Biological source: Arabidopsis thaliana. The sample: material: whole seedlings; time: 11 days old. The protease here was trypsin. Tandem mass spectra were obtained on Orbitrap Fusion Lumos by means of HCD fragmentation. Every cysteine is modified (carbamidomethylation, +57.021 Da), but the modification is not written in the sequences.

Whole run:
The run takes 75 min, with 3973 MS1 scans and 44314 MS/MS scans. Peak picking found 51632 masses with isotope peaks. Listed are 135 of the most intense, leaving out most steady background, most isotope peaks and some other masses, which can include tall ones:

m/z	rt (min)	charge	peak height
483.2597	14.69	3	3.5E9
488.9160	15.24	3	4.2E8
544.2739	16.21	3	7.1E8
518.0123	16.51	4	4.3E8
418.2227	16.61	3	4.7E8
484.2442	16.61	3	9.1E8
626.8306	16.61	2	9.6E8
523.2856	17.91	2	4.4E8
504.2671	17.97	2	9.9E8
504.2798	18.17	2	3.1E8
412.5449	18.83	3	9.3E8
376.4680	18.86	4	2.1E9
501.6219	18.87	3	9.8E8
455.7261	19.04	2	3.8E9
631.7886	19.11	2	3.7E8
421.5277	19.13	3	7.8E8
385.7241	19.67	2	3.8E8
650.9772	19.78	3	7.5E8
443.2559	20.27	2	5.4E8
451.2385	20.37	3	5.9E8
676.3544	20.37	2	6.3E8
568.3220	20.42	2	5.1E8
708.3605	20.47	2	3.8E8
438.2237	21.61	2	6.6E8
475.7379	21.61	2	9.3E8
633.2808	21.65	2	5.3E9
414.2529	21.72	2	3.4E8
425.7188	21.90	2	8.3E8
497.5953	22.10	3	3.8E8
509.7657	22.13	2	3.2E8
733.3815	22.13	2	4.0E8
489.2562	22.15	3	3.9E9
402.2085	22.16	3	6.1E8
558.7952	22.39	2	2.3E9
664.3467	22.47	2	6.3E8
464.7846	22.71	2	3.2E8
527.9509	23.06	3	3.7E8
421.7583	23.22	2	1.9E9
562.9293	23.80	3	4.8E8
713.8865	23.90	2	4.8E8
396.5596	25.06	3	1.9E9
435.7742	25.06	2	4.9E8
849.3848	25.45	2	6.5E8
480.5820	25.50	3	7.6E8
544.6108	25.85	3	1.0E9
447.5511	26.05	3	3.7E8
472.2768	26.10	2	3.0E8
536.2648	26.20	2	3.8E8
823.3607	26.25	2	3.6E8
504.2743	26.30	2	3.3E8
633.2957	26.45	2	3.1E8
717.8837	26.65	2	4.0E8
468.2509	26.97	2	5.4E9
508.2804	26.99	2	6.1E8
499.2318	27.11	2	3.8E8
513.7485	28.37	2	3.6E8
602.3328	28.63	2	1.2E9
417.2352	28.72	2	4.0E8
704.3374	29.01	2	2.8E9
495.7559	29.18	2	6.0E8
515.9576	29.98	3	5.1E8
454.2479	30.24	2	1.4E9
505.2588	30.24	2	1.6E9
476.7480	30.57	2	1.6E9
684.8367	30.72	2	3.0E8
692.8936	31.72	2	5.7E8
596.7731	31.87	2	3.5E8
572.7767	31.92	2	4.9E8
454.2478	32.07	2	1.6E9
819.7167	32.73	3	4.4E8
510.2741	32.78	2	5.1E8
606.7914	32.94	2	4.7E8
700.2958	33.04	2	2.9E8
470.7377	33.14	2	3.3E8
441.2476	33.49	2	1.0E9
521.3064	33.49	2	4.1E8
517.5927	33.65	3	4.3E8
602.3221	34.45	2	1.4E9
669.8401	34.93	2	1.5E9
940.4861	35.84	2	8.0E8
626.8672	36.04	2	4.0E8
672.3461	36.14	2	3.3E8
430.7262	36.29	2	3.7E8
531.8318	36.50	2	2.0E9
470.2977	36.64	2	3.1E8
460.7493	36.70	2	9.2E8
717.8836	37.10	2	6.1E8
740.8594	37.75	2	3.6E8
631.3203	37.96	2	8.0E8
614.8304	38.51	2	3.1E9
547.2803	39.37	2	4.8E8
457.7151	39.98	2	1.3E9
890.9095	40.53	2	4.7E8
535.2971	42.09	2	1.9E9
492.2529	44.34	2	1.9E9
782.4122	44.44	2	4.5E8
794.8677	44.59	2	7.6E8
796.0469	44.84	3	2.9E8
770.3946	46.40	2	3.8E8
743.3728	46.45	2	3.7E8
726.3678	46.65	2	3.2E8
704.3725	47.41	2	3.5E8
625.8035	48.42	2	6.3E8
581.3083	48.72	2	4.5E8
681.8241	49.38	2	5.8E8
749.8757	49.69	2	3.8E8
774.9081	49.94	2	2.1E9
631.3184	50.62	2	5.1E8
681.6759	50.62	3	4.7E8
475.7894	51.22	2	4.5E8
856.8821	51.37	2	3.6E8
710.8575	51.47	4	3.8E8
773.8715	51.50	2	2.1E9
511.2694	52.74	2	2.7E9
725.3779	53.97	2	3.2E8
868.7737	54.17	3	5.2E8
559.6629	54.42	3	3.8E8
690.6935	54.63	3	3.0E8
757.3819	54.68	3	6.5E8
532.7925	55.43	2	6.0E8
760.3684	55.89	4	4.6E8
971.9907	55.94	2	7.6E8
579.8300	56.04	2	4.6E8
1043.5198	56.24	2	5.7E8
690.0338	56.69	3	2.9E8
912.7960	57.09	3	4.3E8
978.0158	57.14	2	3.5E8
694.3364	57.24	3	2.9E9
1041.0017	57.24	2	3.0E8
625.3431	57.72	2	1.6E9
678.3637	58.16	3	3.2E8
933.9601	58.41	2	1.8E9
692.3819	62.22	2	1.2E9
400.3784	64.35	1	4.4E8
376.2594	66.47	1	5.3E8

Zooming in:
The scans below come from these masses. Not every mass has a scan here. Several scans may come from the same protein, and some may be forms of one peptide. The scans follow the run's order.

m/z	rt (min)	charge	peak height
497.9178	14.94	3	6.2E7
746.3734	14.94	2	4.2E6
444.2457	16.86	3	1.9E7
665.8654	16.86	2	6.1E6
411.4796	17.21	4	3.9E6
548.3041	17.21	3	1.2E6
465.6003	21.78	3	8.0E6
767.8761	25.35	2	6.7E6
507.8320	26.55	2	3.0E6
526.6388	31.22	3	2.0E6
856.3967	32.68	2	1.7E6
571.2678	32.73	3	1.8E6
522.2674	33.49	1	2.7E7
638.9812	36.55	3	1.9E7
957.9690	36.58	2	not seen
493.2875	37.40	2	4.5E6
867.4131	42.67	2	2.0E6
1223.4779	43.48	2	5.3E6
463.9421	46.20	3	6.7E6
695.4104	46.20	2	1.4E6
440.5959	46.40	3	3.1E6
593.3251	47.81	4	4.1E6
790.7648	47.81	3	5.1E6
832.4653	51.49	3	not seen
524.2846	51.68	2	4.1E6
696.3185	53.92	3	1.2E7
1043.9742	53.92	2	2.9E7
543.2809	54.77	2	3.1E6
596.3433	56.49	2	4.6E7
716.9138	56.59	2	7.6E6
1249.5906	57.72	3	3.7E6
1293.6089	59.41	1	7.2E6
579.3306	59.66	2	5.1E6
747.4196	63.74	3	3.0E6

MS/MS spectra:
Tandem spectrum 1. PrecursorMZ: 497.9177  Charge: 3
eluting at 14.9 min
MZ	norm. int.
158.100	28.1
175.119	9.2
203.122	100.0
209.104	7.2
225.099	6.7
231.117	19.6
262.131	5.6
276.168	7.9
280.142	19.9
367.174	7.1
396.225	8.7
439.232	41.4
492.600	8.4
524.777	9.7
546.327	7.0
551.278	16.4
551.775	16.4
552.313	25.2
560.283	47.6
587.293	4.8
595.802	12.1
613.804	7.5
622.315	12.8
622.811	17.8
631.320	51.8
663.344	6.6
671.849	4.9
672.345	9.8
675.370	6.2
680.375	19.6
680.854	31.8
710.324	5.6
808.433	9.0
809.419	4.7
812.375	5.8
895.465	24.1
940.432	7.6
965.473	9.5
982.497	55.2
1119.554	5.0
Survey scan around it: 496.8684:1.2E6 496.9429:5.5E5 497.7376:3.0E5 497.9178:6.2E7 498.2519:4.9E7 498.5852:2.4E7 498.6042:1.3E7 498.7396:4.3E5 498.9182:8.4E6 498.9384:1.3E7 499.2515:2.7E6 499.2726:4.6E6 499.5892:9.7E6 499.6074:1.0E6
Possible identities:
  MVAAHSSQQIYTR, 0.99
What each peak is: y1 at 175.119 | y2 at 276.168 | y3 at 439.232 | y4 at 552.313 | y5 at 680.375 | y6 at 808.433 | y7 at 895.465 | y8 at 982.497 | y9 at 1119.554 | y9++ at 560.283 | y10++ at 595.802 | y11++ at 631.320 | y12++ at 680.854 | b2 at 231.117 | b8 at 812.375 | b9 at 940.432 | y5-NH3 at 663.344 | y8-NH3 at 965.473 | y9-H2O++ at 551.278 | y9-NH3++ at 551.775 | y10-NH3++ at 587.293 | y11-H2O++ at 622.315 | y11-NH3++ at 622.811 | y12-H2O++ at 671.849 | y12-NH3++ at 672.345 | a2 at 203.122 | AH internal at 209.104 | HS internal at 225.099 | AAH internal at 280.142 | AAHS internal at 367.174

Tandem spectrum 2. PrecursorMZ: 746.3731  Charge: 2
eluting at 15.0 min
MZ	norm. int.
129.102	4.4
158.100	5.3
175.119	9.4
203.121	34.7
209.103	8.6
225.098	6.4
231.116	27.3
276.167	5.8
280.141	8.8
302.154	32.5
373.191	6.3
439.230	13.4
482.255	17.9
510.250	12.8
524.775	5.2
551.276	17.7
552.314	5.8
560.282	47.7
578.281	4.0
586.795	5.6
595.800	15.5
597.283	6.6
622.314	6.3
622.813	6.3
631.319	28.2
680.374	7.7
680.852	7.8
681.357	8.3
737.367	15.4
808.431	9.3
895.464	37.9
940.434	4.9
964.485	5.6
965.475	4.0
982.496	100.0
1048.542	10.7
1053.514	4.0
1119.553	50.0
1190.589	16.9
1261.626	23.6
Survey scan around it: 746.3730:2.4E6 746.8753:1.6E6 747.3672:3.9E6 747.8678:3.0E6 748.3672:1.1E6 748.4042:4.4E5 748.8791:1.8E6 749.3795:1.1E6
The same neutral mass as scan 1, at another charge and at about the same time. Shared peaks include scan 1's y6, y7, y8, y9, y9++, y10++, y11++ and y12++.
Possible identities:
  MVAAHSSQQIYTR, 0.99
What each peak is: y1 at 175.119 | y2 at 276.167 | y3 at 439.230 | y4 at 552.314 | y5 at 680.374 | y6 at 808.431 | y7 at 895.464 | y8 at 982.496 | y9 at 1119.553 | y9++ at 560.282 | y10 at 1190.589 | y10++ at 595.800 | y11 at 1261.626 | y11++ at 631.319 | y12++ at 680.852 | b2 at 231.116 | b3 at 302.154 | b4 at 373.191 | b5 at 510.250 | b6 at 597.283 | b9 at 940.434 | b10 at 1053.514 | y8-H2O at 964.485 | y8-NH3 at 965.475 | y9-H2O++ at 551.276 | y10-H2O++ at 586.795 | y11-H2O++ at 622.314 | a2 at 203.121 | a5 at 482.255 | parent-H2O++ at 737.367 | AH internal at 209.103 | HS internal at 225.098 | AAH internal at 280.141 | y11-H2O++ 13C at 622.813 | y12++ 13C at 681.357

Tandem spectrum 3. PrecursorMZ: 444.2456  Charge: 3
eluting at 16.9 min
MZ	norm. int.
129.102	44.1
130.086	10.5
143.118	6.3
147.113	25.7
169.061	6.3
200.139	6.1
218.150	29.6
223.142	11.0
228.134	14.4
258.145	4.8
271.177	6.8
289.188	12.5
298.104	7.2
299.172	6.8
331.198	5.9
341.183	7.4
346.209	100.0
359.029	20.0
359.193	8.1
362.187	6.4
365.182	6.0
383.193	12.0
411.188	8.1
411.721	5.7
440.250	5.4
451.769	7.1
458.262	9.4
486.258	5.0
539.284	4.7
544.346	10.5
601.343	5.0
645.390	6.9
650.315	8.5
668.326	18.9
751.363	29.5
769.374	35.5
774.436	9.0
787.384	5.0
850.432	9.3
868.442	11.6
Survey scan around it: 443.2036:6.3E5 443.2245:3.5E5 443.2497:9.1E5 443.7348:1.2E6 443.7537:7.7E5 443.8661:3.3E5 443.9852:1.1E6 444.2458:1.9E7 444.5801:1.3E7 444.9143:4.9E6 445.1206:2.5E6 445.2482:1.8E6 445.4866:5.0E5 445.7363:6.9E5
Possible identities:
  EGEIKETVVGAAK, 0.99
What each peak is: y1 at 147.113 | y2 at 218.150 | y3 at 289.188 | y4 at 346.209 | y5++ at 223.142 | y6 at 544.346 | y7 at 645.390 | y8 at 774.436 | y9++ at 451.769 | y12++ at 601.343 | b7 at 787.384 | y1-H2O at 129.102 | y1-NH3 at 130.086 | y2-H2O at 200.139 | y3-H2O at 271.177 | b2-H2O at 169.061 | b3-H2O at 298.104 | b4-H2O at 411.188 | b5-H2O at 539.284 | b6-H2O at 668.326 | b7-H2O at 769.374 | b8-H2O at 868.442 | VGA internal at 228.134 | KE internal at 258.145 | VGAA internal at 299.172 | KET-H2O internal at 341.183 | KET internal at 359.193 | KETV internal at 458.262

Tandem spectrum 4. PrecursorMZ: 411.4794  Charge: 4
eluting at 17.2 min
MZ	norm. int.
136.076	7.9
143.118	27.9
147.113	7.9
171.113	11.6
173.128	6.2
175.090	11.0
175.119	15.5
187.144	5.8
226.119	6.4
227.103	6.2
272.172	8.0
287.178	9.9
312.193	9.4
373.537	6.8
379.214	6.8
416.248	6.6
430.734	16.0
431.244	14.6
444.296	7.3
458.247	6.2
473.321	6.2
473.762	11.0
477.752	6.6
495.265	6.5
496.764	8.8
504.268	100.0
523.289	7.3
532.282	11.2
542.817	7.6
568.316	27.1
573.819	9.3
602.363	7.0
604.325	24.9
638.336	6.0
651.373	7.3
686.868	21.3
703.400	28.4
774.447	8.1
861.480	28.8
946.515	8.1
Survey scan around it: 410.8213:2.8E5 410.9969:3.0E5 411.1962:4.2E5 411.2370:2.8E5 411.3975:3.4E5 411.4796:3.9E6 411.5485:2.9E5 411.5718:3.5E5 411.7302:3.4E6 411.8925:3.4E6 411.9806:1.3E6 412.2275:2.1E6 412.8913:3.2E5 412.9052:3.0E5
Possible identities:
  AAKPETVDKVCAVVR, 0.99
What each peak is: y1 at 175.119 | y4 at 444.296 | y5 at 604.325 | y6 at 703.400 | y7++ at 416.248 | y8 at 946.515 | y8++ at 473.762 | y10++ at 573.819 | y11++ at 638.336 | y12++ at 686.868 | y12+++ at 458.247

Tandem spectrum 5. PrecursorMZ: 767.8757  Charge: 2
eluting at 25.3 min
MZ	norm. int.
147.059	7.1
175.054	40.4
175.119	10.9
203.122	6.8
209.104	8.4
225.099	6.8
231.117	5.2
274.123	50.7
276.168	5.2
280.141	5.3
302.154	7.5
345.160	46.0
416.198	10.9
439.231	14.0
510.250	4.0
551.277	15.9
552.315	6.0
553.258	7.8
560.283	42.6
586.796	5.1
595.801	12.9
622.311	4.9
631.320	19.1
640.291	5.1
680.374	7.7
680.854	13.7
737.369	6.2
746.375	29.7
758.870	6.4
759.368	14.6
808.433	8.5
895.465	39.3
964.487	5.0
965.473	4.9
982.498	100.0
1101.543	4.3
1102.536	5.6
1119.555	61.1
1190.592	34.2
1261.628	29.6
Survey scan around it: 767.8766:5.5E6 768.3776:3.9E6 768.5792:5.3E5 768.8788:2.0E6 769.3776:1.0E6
Compared with scan 2, the neutral mass is about 43.01 Da heavier. Recurring here: that scan's y8, y9, y9++, y10, y10++, y11, y11++ and y12++. Moved by the same mass: scan 2's b2 to 274.123, b3 to 345.160, b4 to 416.198, b5 to 553.258, b6 to 640.291.
Possible identities:
  (+43.01)-MVAAHSSQQIYTR, 0.90
What each peak is: y1 at 175.119 | y2 at 276.168 | y3 at 439.231 | y4 at 552.315 | y5 at 680.374 | y6 at 808.433 | y7 at 895.465 | y8 at 982.498 | y9 at 1119.555 | y9++ at 560.283 | y10 at 1190.592 | y10++ at 595.801 | y11 at 1261.628 | y11++ at 631.320 | y12++ at 680.854 | b1 at 175.054 | b2 at 274.123 | b3 at 345.160 | b4 at 416.198 | b5 at 553.258 | b6 at 640.291 | y8-H2O at 964.487 | y8-NH3 at 965.473 | y9-H2O at 1101.543 | y9-NH3 at 1102.536 | y9-H2O++ at 551.277 | y10-H2O++ at 586.796 | y11-H2O++ at 622.311 | a1 at 147.059 | parent-H2O++ at 758.870 | parent-NH3++ at 759.368 | AH internal at 209.104 | HS internal at 225.099 | AAH internal at 280.141

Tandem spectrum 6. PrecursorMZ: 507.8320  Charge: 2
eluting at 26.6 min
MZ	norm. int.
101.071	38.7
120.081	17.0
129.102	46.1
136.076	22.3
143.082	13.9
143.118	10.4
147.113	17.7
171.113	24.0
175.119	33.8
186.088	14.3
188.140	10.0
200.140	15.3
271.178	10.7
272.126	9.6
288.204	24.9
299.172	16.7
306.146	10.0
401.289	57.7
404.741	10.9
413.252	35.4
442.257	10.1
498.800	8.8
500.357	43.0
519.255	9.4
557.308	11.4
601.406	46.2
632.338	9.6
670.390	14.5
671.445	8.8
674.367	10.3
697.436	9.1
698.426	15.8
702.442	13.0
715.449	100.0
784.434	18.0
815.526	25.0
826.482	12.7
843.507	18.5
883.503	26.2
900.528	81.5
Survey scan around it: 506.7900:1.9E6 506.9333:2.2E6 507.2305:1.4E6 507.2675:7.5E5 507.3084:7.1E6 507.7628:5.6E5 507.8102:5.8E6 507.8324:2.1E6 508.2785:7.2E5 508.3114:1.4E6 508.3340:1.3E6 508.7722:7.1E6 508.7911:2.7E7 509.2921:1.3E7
Possible identities:
  AKIEITLVK, 0.90
What each peak is: y1 at 147.113 | y6 at 702.442 | y7 at 815.526 | b2 at 200.140 | y1-H2O at 129.102

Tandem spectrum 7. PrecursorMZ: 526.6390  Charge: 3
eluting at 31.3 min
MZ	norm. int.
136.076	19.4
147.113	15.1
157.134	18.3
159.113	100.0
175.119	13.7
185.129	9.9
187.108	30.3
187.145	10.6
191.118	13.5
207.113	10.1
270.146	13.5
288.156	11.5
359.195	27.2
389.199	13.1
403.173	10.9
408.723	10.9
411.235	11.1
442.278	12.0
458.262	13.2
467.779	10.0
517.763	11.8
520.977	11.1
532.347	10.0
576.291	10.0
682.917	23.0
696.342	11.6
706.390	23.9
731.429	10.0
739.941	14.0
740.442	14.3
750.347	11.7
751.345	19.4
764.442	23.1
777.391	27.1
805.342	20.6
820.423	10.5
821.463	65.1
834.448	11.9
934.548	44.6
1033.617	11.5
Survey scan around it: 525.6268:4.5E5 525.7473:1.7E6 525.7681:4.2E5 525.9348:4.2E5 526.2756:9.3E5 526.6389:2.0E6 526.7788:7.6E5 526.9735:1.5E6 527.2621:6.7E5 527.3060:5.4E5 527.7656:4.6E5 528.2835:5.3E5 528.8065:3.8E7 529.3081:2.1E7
Possible identities:
  SVSSLAVIGPNAHVVK, 0.90
What each peak is: y1 at 147.113 | y7 at 764.442 | y8 at 821.463 | y8++ at 411.235 | y9 at 934.548 | y9++ at 467.779 | y10 at 1033.617 | b2 at 187.108 | a2 at 159.113 | LA-CO internal at 157.134 | LA internal at 185.129 | SSL-H2O internal at 270.146 | SSL internal at 288.156 | SSLA internal at 359.195

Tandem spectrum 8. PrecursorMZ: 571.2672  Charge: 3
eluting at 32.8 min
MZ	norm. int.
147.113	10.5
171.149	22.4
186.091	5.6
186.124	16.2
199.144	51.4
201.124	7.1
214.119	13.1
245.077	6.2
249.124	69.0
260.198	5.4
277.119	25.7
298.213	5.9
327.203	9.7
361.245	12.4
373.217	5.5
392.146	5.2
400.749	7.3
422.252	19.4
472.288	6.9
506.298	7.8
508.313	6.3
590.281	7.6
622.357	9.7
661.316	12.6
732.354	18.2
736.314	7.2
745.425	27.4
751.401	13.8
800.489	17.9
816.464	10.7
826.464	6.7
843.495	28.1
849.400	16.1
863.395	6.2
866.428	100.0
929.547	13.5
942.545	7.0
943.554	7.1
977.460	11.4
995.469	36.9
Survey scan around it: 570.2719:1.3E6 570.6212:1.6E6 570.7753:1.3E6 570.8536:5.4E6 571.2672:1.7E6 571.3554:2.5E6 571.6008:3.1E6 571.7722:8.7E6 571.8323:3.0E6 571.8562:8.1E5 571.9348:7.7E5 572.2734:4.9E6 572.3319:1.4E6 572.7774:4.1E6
Possible identities:
  SEKFDELMAAANEEK, 0.90
What each peak is: y1 at 147.113 | y5 at 590.281 | y6 at 661.316 | y7 at 732.354 | y8 at 863.395 | b6 at 736.314 | b7 at 849.400
Looks chimeric with: FEDENFTLK/2 at m/z 571.77, with y2 at 260.198 | b2 at 277.119 | y3 at 361.245 | b3 at 392.146 | y4 at 508.313 | y5 at 622.357 | y6 at 751.401 | y7 at 866.428 | y8 at 995.469

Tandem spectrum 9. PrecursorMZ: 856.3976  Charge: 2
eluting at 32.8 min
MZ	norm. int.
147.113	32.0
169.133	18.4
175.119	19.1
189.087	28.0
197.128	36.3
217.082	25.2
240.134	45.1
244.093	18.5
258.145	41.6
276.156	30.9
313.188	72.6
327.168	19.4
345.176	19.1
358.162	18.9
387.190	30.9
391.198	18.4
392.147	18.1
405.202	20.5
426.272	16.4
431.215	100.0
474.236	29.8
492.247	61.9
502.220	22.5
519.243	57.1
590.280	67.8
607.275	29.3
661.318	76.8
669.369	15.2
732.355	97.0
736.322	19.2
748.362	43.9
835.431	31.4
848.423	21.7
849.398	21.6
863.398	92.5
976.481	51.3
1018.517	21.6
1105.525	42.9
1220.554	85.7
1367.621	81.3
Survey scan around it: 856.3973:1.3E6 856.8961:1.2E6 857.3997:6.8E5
The same neutral mass as scan 8, at another charge and at about the same time. The peaks in common include scan 8's b6, b7, y1, y5, y6, y7 and y8.
Possible identities:
  SEKFDELMAAANEEK, 0.99
What each peak is: y1 at 147.113 | y2 at 276.156 | y3 at 405.202 | y4 at 519.243 | y5 at 590.280 | y6 at 661.318 | y7 at 732.355 | y8 at 863.398 | y9 at 976.481 | y10 at 1105.525 | y11 at 1220.554 | y12 at 1367.621 | y13++ at 748.362 | b2 at 217.082 | b3 at 345.176 | b4 at 492.247 | b5 at 607.275 | b6 at 736.322 | b7 at 849.398 | y2-H2O at 258.145 | y3-H2O at 387.190 | y4-NH3 at 502.220 | b3-H2O at 327.168 | b4-H2O at 474.236 | a2 at 189.087 | NE internal at 244.093 | DEL internal at 358.162 | KFD internal at 391.198 | FDE internal at 392.147

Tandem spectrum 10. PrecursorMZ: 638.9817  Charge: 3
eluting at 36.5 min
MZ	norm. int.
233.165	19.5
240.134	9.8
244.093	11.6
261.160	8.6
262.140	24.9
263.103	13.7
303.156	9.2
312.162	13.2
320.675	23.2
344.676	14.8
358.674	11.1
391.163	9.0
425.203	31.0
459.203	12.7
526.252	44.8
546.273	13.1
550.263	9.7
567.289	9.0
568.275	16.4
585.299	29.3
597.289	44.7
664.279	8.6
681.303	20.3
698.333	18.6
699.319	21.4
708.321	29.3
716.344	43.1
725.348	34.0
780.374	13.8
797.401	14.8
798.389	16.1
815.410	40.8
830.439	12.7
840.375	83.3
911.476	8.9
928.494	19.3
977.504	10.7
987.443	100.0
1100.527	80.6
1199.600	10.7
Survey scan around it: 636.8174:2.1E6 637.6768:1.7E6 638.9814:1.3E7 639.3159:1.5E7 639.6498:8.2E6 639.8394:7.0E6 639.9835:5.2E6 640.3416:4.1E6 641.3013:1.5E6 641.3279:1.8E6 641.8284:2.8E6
Possible identities:
  EKVNNMVLFDQATYDK, 0.99
What each peak is: y2 at 262.140 | y3 at 425.203 | y4 at 526.252 | y5 at 597.289 | y6 at 725.348 | y7 at 840.375 | y8 at 987.443 | y9 at 1100.527 | y10 at 1199.600 | b5 at 585.299 | b6 at 716.344 | b6++ at 358.674 | b7 at 815.410 | b8 at 928.494 | y6-NH3 at 708.321 | b2-H2O at 240.134 | b5-H2O at 567.289 | b5-NH3 at 568.275 | b6-H2O at 698.333 | b6-NH3 at 699.319 | b7-H2O at 797.401 | b7-NH3 at 798.389 | LF-CO internal at 233.165 | DQ internal at 244.093 | LF internal at 261.160 | FD internal at 263.103 | FDQ internal at 391.163 | VNNM internal at 459.203

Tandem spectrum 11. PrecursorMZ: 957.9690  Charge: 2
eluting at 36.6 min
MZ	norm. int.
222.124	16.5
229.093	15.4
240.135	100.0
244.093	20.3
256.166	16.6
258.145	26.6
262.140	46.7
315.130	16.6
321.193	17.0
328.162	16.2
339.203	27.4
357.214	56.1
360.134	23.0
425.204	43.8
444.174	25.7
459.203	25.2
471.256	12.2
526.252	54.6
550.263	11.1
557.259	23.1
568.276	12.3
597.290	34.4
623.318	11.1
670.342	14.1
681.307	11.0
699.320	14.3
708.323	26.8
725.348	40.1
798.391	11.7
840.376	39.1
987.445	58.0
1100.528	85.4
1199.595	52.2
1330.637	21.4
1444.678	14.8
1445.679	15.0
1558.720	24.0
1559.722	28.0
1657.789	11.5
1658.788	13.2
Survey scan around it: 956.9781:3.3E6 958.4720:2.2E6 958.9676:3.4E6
The same neutral mass as scan 10, in a different charge state and at about the same time. Shared peaks include that scan's y3, y4, y5, y6, y7, y8, y9 and y10.
Possible identities:
  EKVNNMVLFDQATYDK, 0.99
What each peak is: y2 at 262.140 | y3 at 425.204 | y4 at 526.252 | y5 at 597.290 | y6 at 725.348 | y7 at 840.376 | y8 at 987.445 | y9 at 1100.528 | y10 at 1199.595 | y11 at 1330.637 | y12 at 1444.678 | y13 at 1558.720 | y14 at 1657.789 | b2 at 258.145 | b3 at 357.214 | b4 at 471.256 | y6-NH3 at 708.323 | b2-H2O at 240.135 | b3-H2O at 339.203 | b5-NH3 at 568.276 | b6-NH3 at 699.320 | NN internal at 229.093 | DQ internal at 244.093 | DQA internal at 315.130 | VNN internal at 328.162 | NNM internal at 360.134 | VNNM internal at 459.203 | y12 13C at 1445.679 | y13 13C at 1559.722 | y14 13C at 1658.788

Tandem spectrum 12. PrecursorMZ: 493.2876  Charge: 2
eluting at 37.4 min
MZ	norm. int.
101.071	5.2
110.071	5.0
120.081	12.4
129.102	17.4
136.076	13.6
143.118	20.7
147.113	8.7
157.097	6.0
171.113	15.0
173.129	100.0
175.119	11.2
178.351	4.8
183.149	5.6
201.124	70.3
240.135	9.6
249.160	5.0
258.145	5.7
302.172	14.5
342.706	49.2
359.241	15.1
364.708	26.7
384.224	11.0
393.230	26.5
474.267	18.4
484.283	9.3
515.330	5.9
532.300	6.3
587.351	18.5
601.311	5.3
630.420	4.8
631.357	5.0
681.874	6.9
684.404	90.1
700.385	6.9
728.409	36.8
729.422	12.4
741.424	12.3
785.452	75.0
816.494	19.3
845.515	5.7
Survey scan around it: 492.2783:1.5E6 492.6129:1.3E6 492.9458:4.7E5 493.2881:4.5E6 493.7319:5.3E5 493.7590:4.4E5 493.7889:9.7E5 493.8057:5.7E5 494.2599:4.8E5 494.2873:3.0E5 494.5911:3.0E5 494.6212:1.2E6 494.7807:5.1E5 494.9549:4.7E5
Possible identities:
  TVTPLDALR, 0.99
What each peak is: y1 at 175.119 | y3 at 359.241 | y4 at 474.267 | y5 at 587.351 | y6 at 684.404 | y6++ at 342.706 | y7 at 785.452 | y7++ at 393.230 | b2 at 201.124 | b3 at 302.172 | y7-H2O++ at 384.224 | a2 at 173.129 | parent-H2O++ at 484.283

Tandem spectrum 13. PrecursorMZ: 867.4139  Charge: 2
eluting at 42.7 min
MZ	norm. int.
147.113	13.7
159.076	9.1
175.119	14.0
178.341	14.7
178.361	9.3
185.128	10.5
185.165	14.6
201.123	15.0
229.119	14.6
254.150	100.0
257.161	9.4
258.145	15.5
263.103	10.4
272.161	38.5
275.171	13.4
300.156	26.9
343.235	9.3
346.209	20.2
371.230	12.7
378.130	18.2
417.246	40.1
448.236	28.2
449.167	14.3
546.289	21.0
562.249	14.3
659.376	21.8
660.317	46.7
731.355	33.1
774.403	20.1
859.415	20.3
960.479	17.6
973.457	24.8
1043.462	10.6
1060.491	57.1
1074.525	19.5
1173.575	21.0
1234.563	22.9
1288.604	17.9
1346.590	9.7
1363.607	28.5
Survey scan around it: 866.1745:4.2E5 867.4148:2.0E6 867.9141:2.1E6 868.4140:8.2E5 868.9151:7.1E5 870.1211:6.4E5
Possible identities:
  ASLVECNWDLEAAQK, 0.99
What each peak is: y1 at 147.113 | y2 at 275.171 | y3 at 346.209 | y4 at 417.246 | y5 at 546.289 | y6 at 659.376 | y7 at 774.403 | y8 at 960.479 | y9 at 1074.525 | y10 at 1234.563 | y11 at 1363.607 | b2 at 159.076 | b3 at 272.161 | b4 at 371.230 | y2-H2O at 257.161 | y2-NH3 at 258.145 | b3-H2O at 254.150 | a4 at 343.235 | SL internal at 201.123 | VE internal at 229.119

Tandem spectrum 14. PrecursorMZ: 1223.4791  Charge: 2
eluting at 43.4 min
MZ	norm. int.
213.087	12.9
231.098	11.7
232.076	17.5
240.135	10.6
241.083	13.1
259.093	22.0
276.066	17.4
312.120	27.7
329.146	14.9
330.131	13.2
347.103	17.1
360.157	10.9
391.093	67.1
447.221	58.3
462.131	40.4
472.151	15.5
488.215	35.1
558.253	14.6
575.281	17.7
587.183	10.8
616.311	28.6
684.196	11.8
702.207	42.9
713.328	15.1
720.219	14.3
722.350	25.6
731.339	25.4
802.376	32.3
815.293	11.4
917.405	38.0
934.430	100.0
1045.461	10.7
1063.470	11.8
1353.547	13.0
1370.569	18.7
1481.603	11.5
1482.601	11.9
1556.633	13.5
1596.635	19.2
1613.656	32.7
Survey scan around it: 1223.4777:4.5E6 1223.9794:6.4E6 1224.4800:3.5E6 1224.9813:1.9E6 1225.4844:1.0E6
Possible identities:
  EEACDDLGGEFCEPDFQKDAN, 0.99
What each peak is: y4 at 447.221 | y5 at 575.281 | y6 at 722.350 | y8 at 934.430 | y9 at 1063.470 | y11 at 1370.569 | y13 at 1556.633 | y14 at 1613.656 | b2 at 259.093 | b3 at 330.131 | b6 at 720.219 | y5-NH3 at 558.253 | y8-NH3 at 917.405 | y9-H2O at 1045.461 | y11-NH3 at 1353.547 | y12-H2O at 1481.603 | y12-NH3 at 1482.601 | y14-NH3 at 1596.635 | b2-H2O at 241.083 | b3-H2O at 312.120 | b4-H2O at 472.151 | b5-H2O at 587.183 | b6-H2O at 702.207 | b7-H2O at 815.293 | a2 at 231.098 | PD internal at 213.087 | AC internal at 232.076 | CD internal at 276.066 | ACD internal at 347.103 | PDF internal at 360.157 | CDD internal at 391.093 | ACDD internal at 462.131 | PDFQ internal at 488.215 | PDFQK internal at 616.311 | PDFQKD internal at 731.339

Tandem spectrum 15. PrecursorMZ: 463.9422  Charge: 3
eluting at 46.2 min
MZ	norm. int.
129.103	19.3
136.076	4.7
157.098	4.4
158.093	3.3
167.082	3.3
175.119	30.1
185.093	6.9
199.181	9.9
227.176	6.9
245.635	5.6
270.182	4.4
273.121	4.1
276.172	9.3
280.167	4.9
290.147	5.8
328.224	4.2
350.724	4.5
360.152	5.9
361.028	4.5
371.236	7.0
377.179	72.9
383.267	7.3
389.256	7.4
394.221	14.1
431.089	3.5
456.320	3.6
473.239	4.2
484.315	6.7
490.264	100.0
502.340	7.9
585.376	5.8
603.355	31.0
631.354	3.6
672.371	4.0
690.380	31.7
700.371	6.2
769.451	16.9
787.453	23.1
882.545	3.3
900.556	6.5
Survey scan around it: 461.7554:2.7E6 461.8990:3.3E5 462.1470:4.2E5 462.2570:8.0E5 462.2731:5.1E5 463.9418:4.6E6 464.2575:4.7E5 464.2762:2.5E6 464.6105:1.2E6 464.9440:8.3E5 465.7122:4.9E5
Possible identities:
  FKLITPSILSDR, 0.98
What each peak is: y1 at 175.119 | y2 at 290.147 | y3 at 377.179 | y4 at 490.264 | y4++ at 245.635 | y6 at 690.380 | y7++ at 394.221 | b2 at 276.172 | b3 at 389.256 | b4 at 502.340 | b6++ at 350.724 | b8 at 900.556 | y1-NH3 at 158.093 | y2-NH3 at 273.121 | y3-NH3 at 360.152 | y4-NH3 at 473.239 | y6-H2O at 672.371 | b5-H2O at 585.376 | b8-H2O at 882.545 | PS-CO internal at 157.098 | PS-H2O internal at 167.082 | PS internal at 185.093 | LI-CO internal at 199.181 | LI internal at 227.176 | LIT internal at 328.224 | KLIT internal at 456.320

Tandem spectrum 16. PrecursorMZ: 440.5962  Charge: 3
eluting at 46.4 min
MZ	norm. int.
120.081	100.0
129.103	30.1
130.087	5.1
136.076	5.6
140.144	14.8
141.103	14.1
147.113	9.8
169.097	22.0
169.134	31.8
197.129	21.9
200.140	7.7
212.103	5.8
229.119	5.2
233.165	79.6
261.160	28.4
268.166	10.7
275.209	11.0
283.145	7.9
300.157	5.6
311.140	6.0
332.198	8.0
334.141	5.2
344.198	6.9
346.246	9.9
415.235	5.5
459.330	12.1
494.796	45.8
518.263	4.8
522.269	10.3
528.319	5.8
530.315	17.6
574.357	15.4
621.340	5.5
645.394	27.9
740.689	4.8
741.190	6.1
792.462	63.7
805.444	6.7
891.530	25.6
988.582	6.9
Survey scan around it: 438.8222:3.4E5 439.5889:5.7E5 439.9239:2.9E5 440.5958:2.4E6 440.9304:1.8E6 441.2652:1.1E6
Possible identities:
  FIAPVFADLAKK, 0.99
What each peak is: y1 at 147.113 | y2 at 275.209 | y3 at 346.246 | y4 at 459.330 | y5 at 574.357 | y6 at 645.394 | y7 at 792.462 | y8 at 891.530 | y9 at 988.582 | y9++ at 494.796 | y10++ at 530.315 | b2 at 261.160 | b3 at 332.198 | b5 at 528.319 | y1-H2O at 129.103 | y1-NH3 at 130.087 | a2 at 233.165 | AP-CO internal at 141.103 | AP internal at 169.097 | PV-CO internal at 169.134 | PV internal at 197.129 | AK internal at 200.140 | DL internal at 229.119 | APV internal at 268.166 | ADL internal at 300.157 | FAD internal at 334.141 | PVF internal at 344.198 | APVF internal at 415.235 | immonium F at 120.081

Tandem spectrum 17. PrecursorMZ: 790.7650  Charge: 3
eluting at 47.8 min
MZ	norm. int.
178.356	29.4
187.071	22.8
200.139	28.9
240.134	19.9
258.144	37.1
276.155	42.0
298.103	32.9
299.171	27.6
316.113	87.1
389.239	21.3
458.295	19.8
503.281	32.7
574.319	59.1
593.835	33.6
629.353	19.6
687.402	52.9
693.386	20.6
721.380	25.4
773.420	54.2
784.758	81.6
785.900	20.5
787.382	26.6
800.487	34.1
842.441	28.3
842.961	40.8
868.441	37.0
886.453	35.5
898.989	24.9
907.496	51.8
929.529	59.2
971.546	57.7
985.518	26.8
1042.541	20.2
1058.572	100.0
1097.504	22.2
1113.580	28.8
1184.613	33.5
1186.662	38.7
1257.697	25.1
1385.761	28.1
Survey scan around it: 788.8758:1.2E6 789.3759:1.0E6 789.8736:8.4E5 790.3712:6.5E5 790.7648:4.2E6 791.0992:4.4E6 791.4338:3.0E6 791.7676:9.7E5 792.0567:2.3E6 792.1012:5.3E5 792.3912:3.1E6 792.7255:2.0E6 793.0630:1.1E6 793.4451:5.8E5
Against scan 3, the neutral mass is about 1039.56 Da heavier. Recurring here: that scan's b7. Shifted by that mass, divided by the ion's charge: that scan's y1 to 1186.662 (y10 here), y2 to 1257.697 (y11 here), y4 to 1385.761 (y13 here), y9++ to 971.546 (y18++ here).
Possible identities:
  EGEIKETVVGAAKEEIIANLEK, 0.99
What each peak is: y2 at 276.155 | y3 at 389.239 | y4 at 503.281 | y5 at 574.319 | y6 at 687.402 | y7 at 800.487 | y8 at 929.529 | y9 at 1058.572 | y10 at 1186.662 | y10++ at 593.835 | y11 at 1257.697 | y11++ at 629.353 | y13 at 1385.761 | y13++ at 693.386 | y17++ at 907.496 | y18++ at 971.546 | b2 at 187.071 | b3 at 316.113 | b7 at 787.382 | b8 at 886.453 | b9 at 985.518 | b10 at 1042.541 | b11 at 1113.580 | b12 at 1184.613 | b14++ at 721.380 | b15++ at 785.900 | b16++ at 842.441 | b17++ at 898.989 | y2-H2O at 258.144 | b3-H2O at 298.103 | b8-H2O at 868.441 | parent-H2O+++ at 784.758 | AK internal at 200.139 | IAN internal at 299.171

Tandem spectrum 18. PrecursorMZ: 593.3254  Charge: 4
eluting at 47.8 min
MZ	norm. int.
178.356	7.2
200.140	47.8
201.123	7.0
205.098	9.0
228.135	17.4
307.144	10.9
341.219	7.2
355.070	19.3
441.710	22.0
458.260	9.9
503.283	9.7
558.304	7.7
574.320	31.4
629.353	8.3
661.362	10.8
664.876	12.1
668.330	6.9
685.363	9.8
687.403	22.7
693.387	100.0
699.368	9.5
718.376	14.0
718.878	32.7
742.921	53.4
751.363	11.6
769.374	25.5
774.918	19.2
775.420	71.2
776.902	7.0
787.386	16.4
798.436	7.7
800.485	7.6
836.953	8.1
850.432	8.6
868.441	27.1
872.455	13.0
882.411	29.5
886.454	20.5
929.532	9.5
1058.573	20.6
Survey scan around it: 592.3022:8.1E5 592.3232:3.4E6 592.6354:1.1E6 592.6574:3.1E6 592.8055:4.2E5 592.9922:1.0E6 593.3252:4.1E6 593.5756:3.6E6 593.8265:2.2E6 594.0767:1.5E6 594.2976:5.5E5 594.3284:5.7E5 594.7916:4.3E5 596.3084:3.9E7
Same neutral mass as scan 17, in a different charge state and at about the same time. The peaks in common include scan 17's y4, y5, y6, y7, y8, y9, y11++ and y13++.
Possible identities:
  EGEIKETVVGAAKEEIIANLEK, 0.99
What each peak is: y4 at 503.283 | y5 at 574.320 | y6 at 687.403 | y7 at 800.485 | y8 at 929.532 | y9 at 1058.573 | y11++ at 629.353 | y12++ at 664.876 | y13++ at 693.387 | y14++ at 742.921 | b7 at 787.386 | b8 at 886.454 | b6-H2O at 668.330 | b7-H2O at 769.374 | b8-H2O at 868.441 | b15-H2O++ at 776.902 | AK internal at 200.140 | TV internal at 201.123 | NL internal at 228.135 | KETV internal at 458.260

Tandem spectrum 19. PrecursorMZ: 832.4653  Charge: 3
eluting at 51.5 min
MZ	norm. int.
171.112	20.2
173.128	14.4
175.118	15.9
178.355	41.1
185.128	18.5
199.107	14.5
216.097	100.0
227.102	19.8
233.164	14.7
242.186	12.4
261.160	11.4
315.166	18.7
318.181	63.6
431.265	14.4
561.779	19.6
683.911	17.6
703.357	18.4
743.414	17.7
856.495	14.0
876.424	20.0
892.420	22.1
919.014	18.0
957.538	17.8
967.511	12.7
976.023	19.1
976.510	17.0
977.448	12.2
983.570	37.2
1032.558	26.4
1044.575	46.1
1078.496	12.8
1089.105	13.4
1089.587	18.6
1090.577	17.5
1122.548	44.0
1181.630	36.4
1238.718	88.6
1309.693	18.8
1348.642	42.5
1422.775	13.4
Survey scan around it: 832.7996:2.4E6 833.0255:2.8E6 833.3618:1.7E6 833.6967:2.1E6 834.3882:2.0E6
Possible identities: unassigned
Seems to contain ions of: GLFIIDKEGVIQHSTINNLGIGR/3 at m/z 832.13, with b2 at 171.112 | y1 at 175.118 | b3 at 318.181 | b4 at 431.265 | y7 at 743.414 | y8 at 856.495 | y10 at 1044.575 | y12 at 1309.693 | y13 at 1422.775

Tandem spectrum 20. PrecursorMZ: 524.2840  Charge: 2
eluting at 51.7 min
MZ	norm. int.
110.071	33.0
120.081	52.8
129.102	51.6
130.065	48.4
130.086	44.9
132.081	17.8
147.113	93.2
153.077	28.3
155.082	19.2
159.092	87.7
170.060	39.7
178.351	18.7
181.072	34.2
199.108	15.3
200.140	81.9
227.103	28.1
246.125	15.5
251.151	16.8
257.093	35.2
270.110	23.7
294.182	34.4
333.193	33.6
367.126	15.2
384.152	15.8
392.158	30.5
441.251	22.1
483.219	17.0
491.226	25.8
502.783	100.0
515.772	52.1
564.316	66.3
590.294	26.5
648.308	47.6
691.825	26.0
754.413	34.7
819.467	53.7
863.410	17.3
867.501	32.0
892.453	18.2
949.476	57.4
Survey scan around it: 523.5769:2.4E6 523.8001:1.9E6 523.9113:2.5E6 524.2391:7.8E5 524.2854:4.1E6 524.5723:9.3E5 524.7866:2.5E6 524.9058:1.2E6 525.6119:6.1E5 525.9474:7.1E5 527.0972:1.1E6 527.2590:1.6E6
Possible identities:
  (+43.01)-HLDVVFFK, 0.90
What each peak is: y1 at 147.113 | y2 at 294.182 | y3 at 441.251 | y6 at 754.413 | y7 at 867.501 | b1 at 181.072 | y1-H2O at 129.102 | y1-NH3 at 130.086 | a1 at 153.077 | parent-NH3++ at 515.772 | immonium H at 110.071 | immonium F at 120.081

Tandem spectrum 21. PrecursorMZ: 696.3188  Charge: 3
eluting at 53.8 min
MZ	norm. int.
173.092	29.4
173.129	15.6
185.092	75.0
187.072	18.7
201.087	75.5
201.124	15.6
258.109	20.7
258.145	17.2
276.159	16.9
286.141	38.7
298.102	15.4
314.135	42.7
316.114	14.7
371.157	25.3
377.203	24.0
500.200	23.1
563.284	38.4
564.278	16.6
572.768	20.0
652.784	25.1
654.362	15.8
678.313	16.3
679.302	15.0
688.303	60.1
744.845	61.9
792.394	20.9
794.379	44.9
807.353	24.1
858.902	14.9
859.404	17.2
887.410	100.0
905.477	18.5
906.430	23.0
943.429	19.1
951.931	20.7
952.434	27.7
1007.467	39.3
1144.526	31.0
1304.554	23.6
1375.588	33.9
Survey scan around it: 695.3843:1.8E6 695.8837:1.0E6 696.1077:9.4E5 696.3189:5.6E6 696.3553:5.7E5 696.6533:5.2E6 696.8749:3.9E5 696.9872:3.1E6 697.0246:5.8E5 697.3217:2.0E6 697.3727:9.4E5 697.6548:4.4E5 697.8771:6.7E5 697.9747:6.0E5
Possible identities:
  (+42.01)-AAEGEVIACHTVEDWTEK, 0.99
What each peak is: y2 at 276.159 | y3 at 377.203 | y4 at 563.284 | y5 at 678.313 | y6 at 807.353 | y7 at 906.430 | y8 at 1007.467 | y9 at 1144.526 | y9++ at 572.768 | y10 at 1304.554 | y10++ at 652.784 | y11 at 1375.588 | y11++ at 688.303 | y12++ at 744.845 | y13++ at 794.379 | y14++ at 858.902 | y15++ at 887.410 | y16++ at 951.931 | b2 at 185.092 | b3 at 314.135 | b4 at 371.157 | b5 at 500.200 | b9 at 943.429 | y2-H2O at 258.145 | y11-H2O++ at 679.302 | a3 at 286.141 | AE-CO internal at 173.092 | TV-CO internal at 173.129 | EG internal at 187.072 | AE internal at 201.087 | TV internal at 201.124 | AEG internal at 258.109 | EGE-H2O internal at 298.102 | EGE internal at 316.114 | y14++ 13C at 859.404 | y16++ 13C at 952.434

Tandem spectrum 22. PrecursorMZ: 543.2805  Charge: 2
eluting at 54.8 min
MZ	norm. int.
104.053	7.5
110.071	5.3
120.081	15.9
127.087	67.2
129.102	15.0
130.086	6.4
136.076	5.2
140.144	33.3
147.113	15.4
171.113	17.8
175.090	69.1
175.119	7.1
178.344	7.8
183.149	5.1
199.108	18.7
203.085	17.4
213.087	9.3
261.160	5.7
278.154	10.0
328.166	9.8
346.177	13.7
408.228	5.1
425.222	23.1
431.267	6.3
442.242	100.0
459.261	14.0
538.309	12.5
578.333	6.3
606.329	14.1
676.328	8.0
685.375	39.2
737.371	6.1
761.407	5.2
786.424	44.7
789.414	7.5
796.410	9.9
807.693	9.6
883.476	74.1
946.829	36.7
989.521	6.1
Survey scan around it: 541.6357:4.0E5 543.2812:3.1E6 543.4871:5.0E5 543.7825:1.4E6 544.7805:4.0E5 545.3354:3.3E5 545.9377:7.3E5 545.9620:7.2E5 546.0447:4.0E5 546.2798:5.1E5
Possible identities:
  AMPTFIFMK, 0.99
What each peak is: y1 at 147.113 | y2 at 278.154 | y3 at 425.222 | y4 at 538.309 | y5 at 685.375 | y6 at 786.424 | y7 at 883.476 | y7++ at 442.242 | b2 at 203.085 | y1-H2O at 129.102 | y1-NH3 at 130.086 | a2 at 175.090 | PT-CO internal at 171.113 | PT internal at 199.108 | FI internal at 261.160 | PTF-H2O internal at 328.166 | PTF internal at 346.177 | FIF internal at 408.228 | PTFI internal at 459.261 | PTFIF internal at 606.329 | PTFIFM internal at 737.371 | immonium M at 104.053 | immonium F at 120.081

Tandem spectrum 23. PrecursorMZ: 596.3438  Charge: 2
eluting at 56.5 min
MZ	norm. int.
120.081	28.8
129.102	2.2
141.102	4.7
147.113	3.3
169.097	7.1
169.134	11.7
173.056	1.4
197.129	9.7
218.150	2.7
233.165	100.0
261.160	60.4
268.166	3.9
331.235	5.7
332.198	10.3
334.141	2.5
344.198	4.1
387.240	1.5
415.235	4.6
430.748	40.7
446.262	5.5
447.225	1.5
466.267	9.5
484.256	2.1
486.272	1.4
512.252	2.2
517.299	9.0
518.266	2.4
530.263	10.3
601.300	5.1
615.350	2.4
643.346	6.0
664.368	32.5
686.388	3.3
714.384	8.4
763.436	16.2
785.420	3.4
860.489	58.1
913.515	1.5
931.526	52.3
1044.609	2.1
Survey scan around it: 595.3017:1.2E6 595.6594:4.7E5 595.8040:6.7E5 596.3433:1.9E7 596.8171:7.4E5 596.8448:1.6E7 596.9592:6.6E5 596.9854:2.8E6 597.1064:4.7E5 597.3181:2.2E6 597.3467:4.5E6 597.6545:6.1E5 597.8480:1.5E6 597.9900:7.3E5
Against scan 16, the neutral mass is about 128.09 Da lighter. Recurring here: scan 16's b2, b3 and y1. Shifted by that mass: scan 16's y3 to 218.150 (y2 here), y4 to 331.235 (y3 here), y5 to 446.262 (y4 here), y6 to 517.299 (y5 here), y7 to 664.368 (y6 here).
Possible identities:
  FIAPVFADLAK, 0.99
What each peak is: y1 at 147.113 | y2 at 218.150 | y3 at 331.235 | y4 at 446.262 | y5 at 517.299 | y6 at 664.368 | y7 at 763.436 | y8 at 860.489 | y8++ at 430.748 | y9 at 931.526 | y9++ at 466.267 | y10 at 1044.609 | b2 at 261.160 | b3 at 332.198 | y1-H2O at 129.102 | y9-H2O at 913.515 | a2 at 233.165 | AP-CO internal at 141.102 | AP internal at 169.097 | PV-CO internal at 169.134 | PV internal at 197.129 | APV internal at 268.166 | FAD internal at 334.141 | PVF internal at 344.198 | APVF internal at 415.235 | FADL internal at 447.225 | PVFAD internal at 530.263 | PVFADL internal at 643.346 | immonium F at 120.081

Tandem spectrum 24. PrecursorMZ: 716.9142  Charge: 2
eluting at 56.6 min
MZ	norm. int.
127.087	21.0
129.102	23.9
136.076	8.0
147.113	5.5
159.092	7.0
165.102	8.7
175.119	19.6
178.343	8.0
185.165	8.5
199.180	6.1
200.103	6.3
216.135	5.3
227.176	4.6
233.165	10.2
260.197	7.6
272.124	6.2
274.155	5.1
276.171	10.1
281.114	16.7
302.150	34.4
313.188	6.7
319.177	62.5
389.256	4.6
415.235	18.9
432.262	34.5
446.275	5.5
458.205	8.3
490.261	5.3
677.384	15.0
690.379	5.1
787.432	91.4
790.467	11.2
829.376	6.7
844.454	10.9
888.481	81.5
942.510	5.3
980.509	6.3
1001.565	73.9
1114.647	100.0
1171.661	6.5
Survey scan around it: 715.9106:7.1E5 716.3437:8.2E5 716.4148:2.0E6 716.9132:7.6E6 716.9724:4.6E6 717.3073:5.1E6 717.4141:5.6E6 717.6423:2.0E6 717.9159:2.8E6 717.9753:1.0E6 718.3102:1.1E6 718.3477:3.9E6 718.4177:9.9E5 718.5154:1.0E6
Possible identities:
  FK(+43.01)LITPSILSDR, 0.45
  (+43.01)-FKLITPSILSDR, 0.40
The fragments leave the site open.
What each peak is under the best match: y1 at 175.119 | y4 at 490.261 | y6 at 690.379 | y7 at 787.432 | y8 at 888.481 | y9 at 1001.565 | y10 at 1114.647 | b2 at 319.177 | b3 at 432.262 | b2-NH3 at 302.150 | b3-NH3 at 415.235 | LI-CO internal at 199.180 | LI internal at 227.176

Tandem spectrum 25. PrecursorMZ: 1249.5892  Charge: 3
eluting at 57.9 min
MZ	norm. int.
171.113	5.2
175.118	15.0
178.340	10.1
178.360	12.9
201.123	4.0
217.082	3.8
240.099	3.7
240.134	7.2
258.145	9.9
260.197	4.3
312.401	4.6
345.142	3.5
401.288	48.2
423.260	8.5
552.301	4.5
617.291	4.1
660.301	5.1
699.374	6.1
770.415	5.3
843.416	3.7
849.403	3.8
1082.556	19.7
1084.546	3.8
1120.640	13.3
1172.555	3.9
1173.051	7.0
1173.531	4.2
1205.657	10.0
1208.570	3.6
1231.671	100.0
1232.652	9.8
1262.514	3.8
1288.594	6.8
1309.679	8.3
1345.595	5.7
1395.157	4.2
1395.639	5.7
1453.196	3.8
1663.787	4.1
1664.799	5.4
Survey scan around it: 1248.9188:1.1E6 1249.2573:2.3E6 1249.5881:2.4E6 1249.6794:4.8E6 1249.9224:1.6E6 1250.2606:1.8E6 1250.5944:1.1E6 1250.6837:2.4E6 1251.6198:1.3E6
Possible identities:
  GISLSEQQLVDCAGTFNNFGCHGGLPSQAFEYIK picked at isotope +2, 0.90
What each peak is: y2 at 260.197 | y3 at 423.260 | y4 at 552.301 | y5 at 699.374 | y6 at 770.415 | y9 at 1082.556 | y12 at 1309.679 | y15 at 1663.787 | y21++ at 1172.555 | y24++ at 1345.595 | b2 at 171.113 | b3 at 258.145 | b8 at 843.416 | b3-H2O at 240.134 | SEQ internal at 345.142 | PSQAFE internal at 660.301 | y21++ 13C at 1173.051 | y15 13C at 1664.799

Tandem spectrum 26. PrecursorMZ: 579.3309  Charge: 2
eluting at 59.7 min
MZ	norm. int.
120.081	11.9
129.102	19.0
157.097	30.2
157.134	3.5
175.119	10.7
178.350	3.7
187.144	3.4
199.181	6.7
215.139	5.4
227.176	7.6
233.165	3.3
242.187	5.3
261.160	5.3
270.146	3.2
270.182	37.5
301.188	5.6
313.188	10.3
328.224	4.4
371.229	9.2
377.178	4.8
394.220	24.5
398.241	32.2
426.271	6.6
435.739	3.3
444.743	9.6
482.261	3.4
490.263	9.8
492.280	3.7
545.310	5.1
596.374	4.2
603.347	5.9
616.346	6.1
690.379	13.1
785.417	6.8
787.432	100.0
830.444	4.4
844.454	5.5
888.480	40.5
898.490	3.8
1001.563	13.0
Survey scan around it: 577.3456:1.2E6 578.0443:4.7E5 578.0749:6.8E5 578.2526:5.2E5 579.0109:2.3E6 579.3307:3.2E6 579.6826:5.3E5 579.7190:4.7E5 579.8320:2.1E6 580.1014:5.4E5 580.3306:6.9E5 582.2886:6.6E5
Relative to scan 15, this peptide measures about 232.16 Da lighter. Recurring here: that scan's y1, y3, y4, y6 and y7++. Moved by the same mass: that scan's b3 to 157.097 (b1 here), b4 to 270.182 (b2 here).
Possible identities:
  (+43.01)-LITPSILSDR, 0.80
What each peak is: y1 at 175.119 | y3 at 377.178 | y4 at 490.263 | y5 at 603.347 | y6 at 690.379 | y7 at 787.432 | y7++ at 394.220 | y8 at 888.480 | y8++ at 444.743 | y9 at 1001.563 | b1 at 157.097 | b2 at 270.182 | b3 at 371.229 | y8-H2O++ at 435.739 | y9-H2O++ at 492.280 | a1 at 129.102 | a2 at 242.187 | IT-CO internal at 187.144 | IL-CO internal at 199.181 | IT internal at 215.139 | IL internal at 227.176

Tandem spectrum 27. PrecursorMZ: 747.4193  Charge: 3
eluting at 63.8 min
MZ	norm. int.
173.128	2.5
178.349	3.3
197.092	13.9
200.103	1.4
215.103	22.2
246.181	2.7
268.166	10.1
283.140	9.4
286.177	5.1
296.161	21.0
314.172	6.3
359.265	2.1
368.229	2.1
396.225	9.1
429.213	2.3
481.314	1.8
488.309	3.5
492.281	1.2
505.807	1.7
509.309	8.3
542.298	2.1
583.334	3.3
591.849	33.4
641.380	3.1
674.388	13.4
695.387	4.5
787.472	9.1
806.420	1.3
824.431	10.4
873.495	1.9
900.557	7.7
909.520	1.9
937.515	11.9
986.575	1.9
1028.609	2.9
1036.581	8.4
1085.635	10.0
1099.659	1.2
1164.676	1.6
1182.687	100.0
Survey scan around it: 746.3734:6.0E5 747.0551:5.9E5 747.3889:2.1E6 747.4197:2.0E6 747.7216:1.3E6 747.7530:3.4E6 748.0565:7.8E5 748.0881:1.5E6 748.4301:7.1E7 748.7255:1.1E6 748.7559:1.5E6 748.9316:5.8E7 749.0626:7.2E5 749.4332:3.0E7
Possible identities:
  AQSIATVEQAAALIEELLLEK, 0.60
What each peak is: y7 at 873.495 | y8 at 986.575 | y9 at 1099.659 | b2 at 200.103

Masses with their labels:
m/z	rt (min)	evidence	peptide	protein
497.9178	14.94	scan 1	MVAAHSSQQIYTR	RPS25E
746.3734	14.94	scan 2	MVAAHSSQQIYTR	RPS25E
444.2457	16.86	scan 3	EGEIKETVVGAAK	TRX3
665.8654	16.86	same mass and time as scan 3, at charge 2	EGEIKETVVGAAK	TRX3
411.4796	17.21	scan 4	AAKPETVDKVCAVVR	ACP3 (or a close relative)
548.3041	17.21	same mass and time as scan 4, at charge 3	AAKPETVDKVCAVVR	ACP3 (or a close relative)
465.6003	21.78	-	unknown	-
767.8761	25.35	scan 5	(+43.01)-MVAAHSSQQIYTR	RPS25E
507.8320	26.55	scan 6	AKIEITLVK	At2g34160
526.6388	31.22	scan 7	SVSSLAVIGPNAHVVK	BXL7
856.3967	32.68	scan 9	SEKFDELMAAANEEK	At2g34160
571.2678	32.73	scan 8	SEKFDELMAAANEEK	At2g34160
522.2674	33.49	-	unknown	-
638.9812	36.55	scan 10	EKVNNMVLFDQATYDK	RPS25E (or a close relative)
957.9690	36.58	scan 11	EKVNNMVLFDQATYDK	RPS25E (or a close relative)
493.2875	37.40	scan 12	TVTPLDALR	BXL7
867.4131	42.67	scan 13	ASLVECNWDLEAAQK	EFTS
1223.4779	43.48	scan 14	EEACDDLGGEFCEPDFQKDAN	LIR1
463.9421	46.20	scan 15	FKLITPSILSDR	RPS25E (or a close relative)
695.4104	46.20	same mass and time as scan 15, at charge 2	FKLITPSILSDR	RPS25E (or a close relative)
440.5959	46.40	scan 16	FIAPVFADLAKK	TRX3
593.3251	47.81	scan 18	EGEIKETVVGAAKEEIIANLEK	TRX3
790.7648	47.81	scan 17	EGEIKETVVGAAKEEIIANLEK	TRX3
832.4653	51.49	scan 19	unknown	-
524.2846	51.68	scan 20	(+43.01)-HLDVVFFK	TRX3
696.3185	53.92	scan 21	(+42.01)-AAEGEVIACHTVEDWTEK	TRX3
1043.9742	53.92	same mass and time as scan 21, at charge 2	(+42.01)-AAEGEVIACHTVEDWTEK	TRX3
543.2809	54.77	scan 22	AMPTFIFMK	TRX3
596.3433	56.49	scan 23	FIAPVFADLAK	TRX3
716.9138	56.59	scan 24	FK(+43.01)LITPSILSDR (site uncertain)	RPS25E (or a close relative)
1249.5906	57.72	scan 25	GISLSEQQLVDCAGTFNNFGCHGGLPSQAFEYIK picked at isotope +2	At3g45310
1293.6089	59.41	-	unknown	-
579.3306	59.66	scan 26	(+43.01)-LITPSILSDR (uncertain)	RPS25E (or a close relative), if the peptide is right
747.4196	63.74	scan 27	AQSIATVEQAAALIEELLLEK (uncertain)	ACP3, if the peptide is right

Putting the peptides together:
- Scans 1, 2, 5, 10, 11, 15 and 24: 3 peptides of Small ribosomal subunit protein eS25w (RPS25E, Q9T029). These scans cover residues 35-50, 58-69 and 92-104 of its 108 residues. 2 of the peptides could also come from a close relative. Scan 26 may belong here too.
- Scans 3, 16, 17, 18, 20, 21, 22 and 23: 7 peptides of Thioredoxin H3 (TRX3, Q42403). These scans cover residues 2-19, 44-63 and 80-110 of its 118 residues.
- Scans 6, 8 and 9: 2 peptides of Uncharacterized protein At2g34160 (At2g34160, O22969). These scans cover residues 98-121 of its 130 residues.
- Scans 7 and 12: 2 peptides of Probable beta-D-xylosidase 7 (BXL7, Q9SGZ5). These scans cover residues 414-429 and 442-450 of its 767 residues.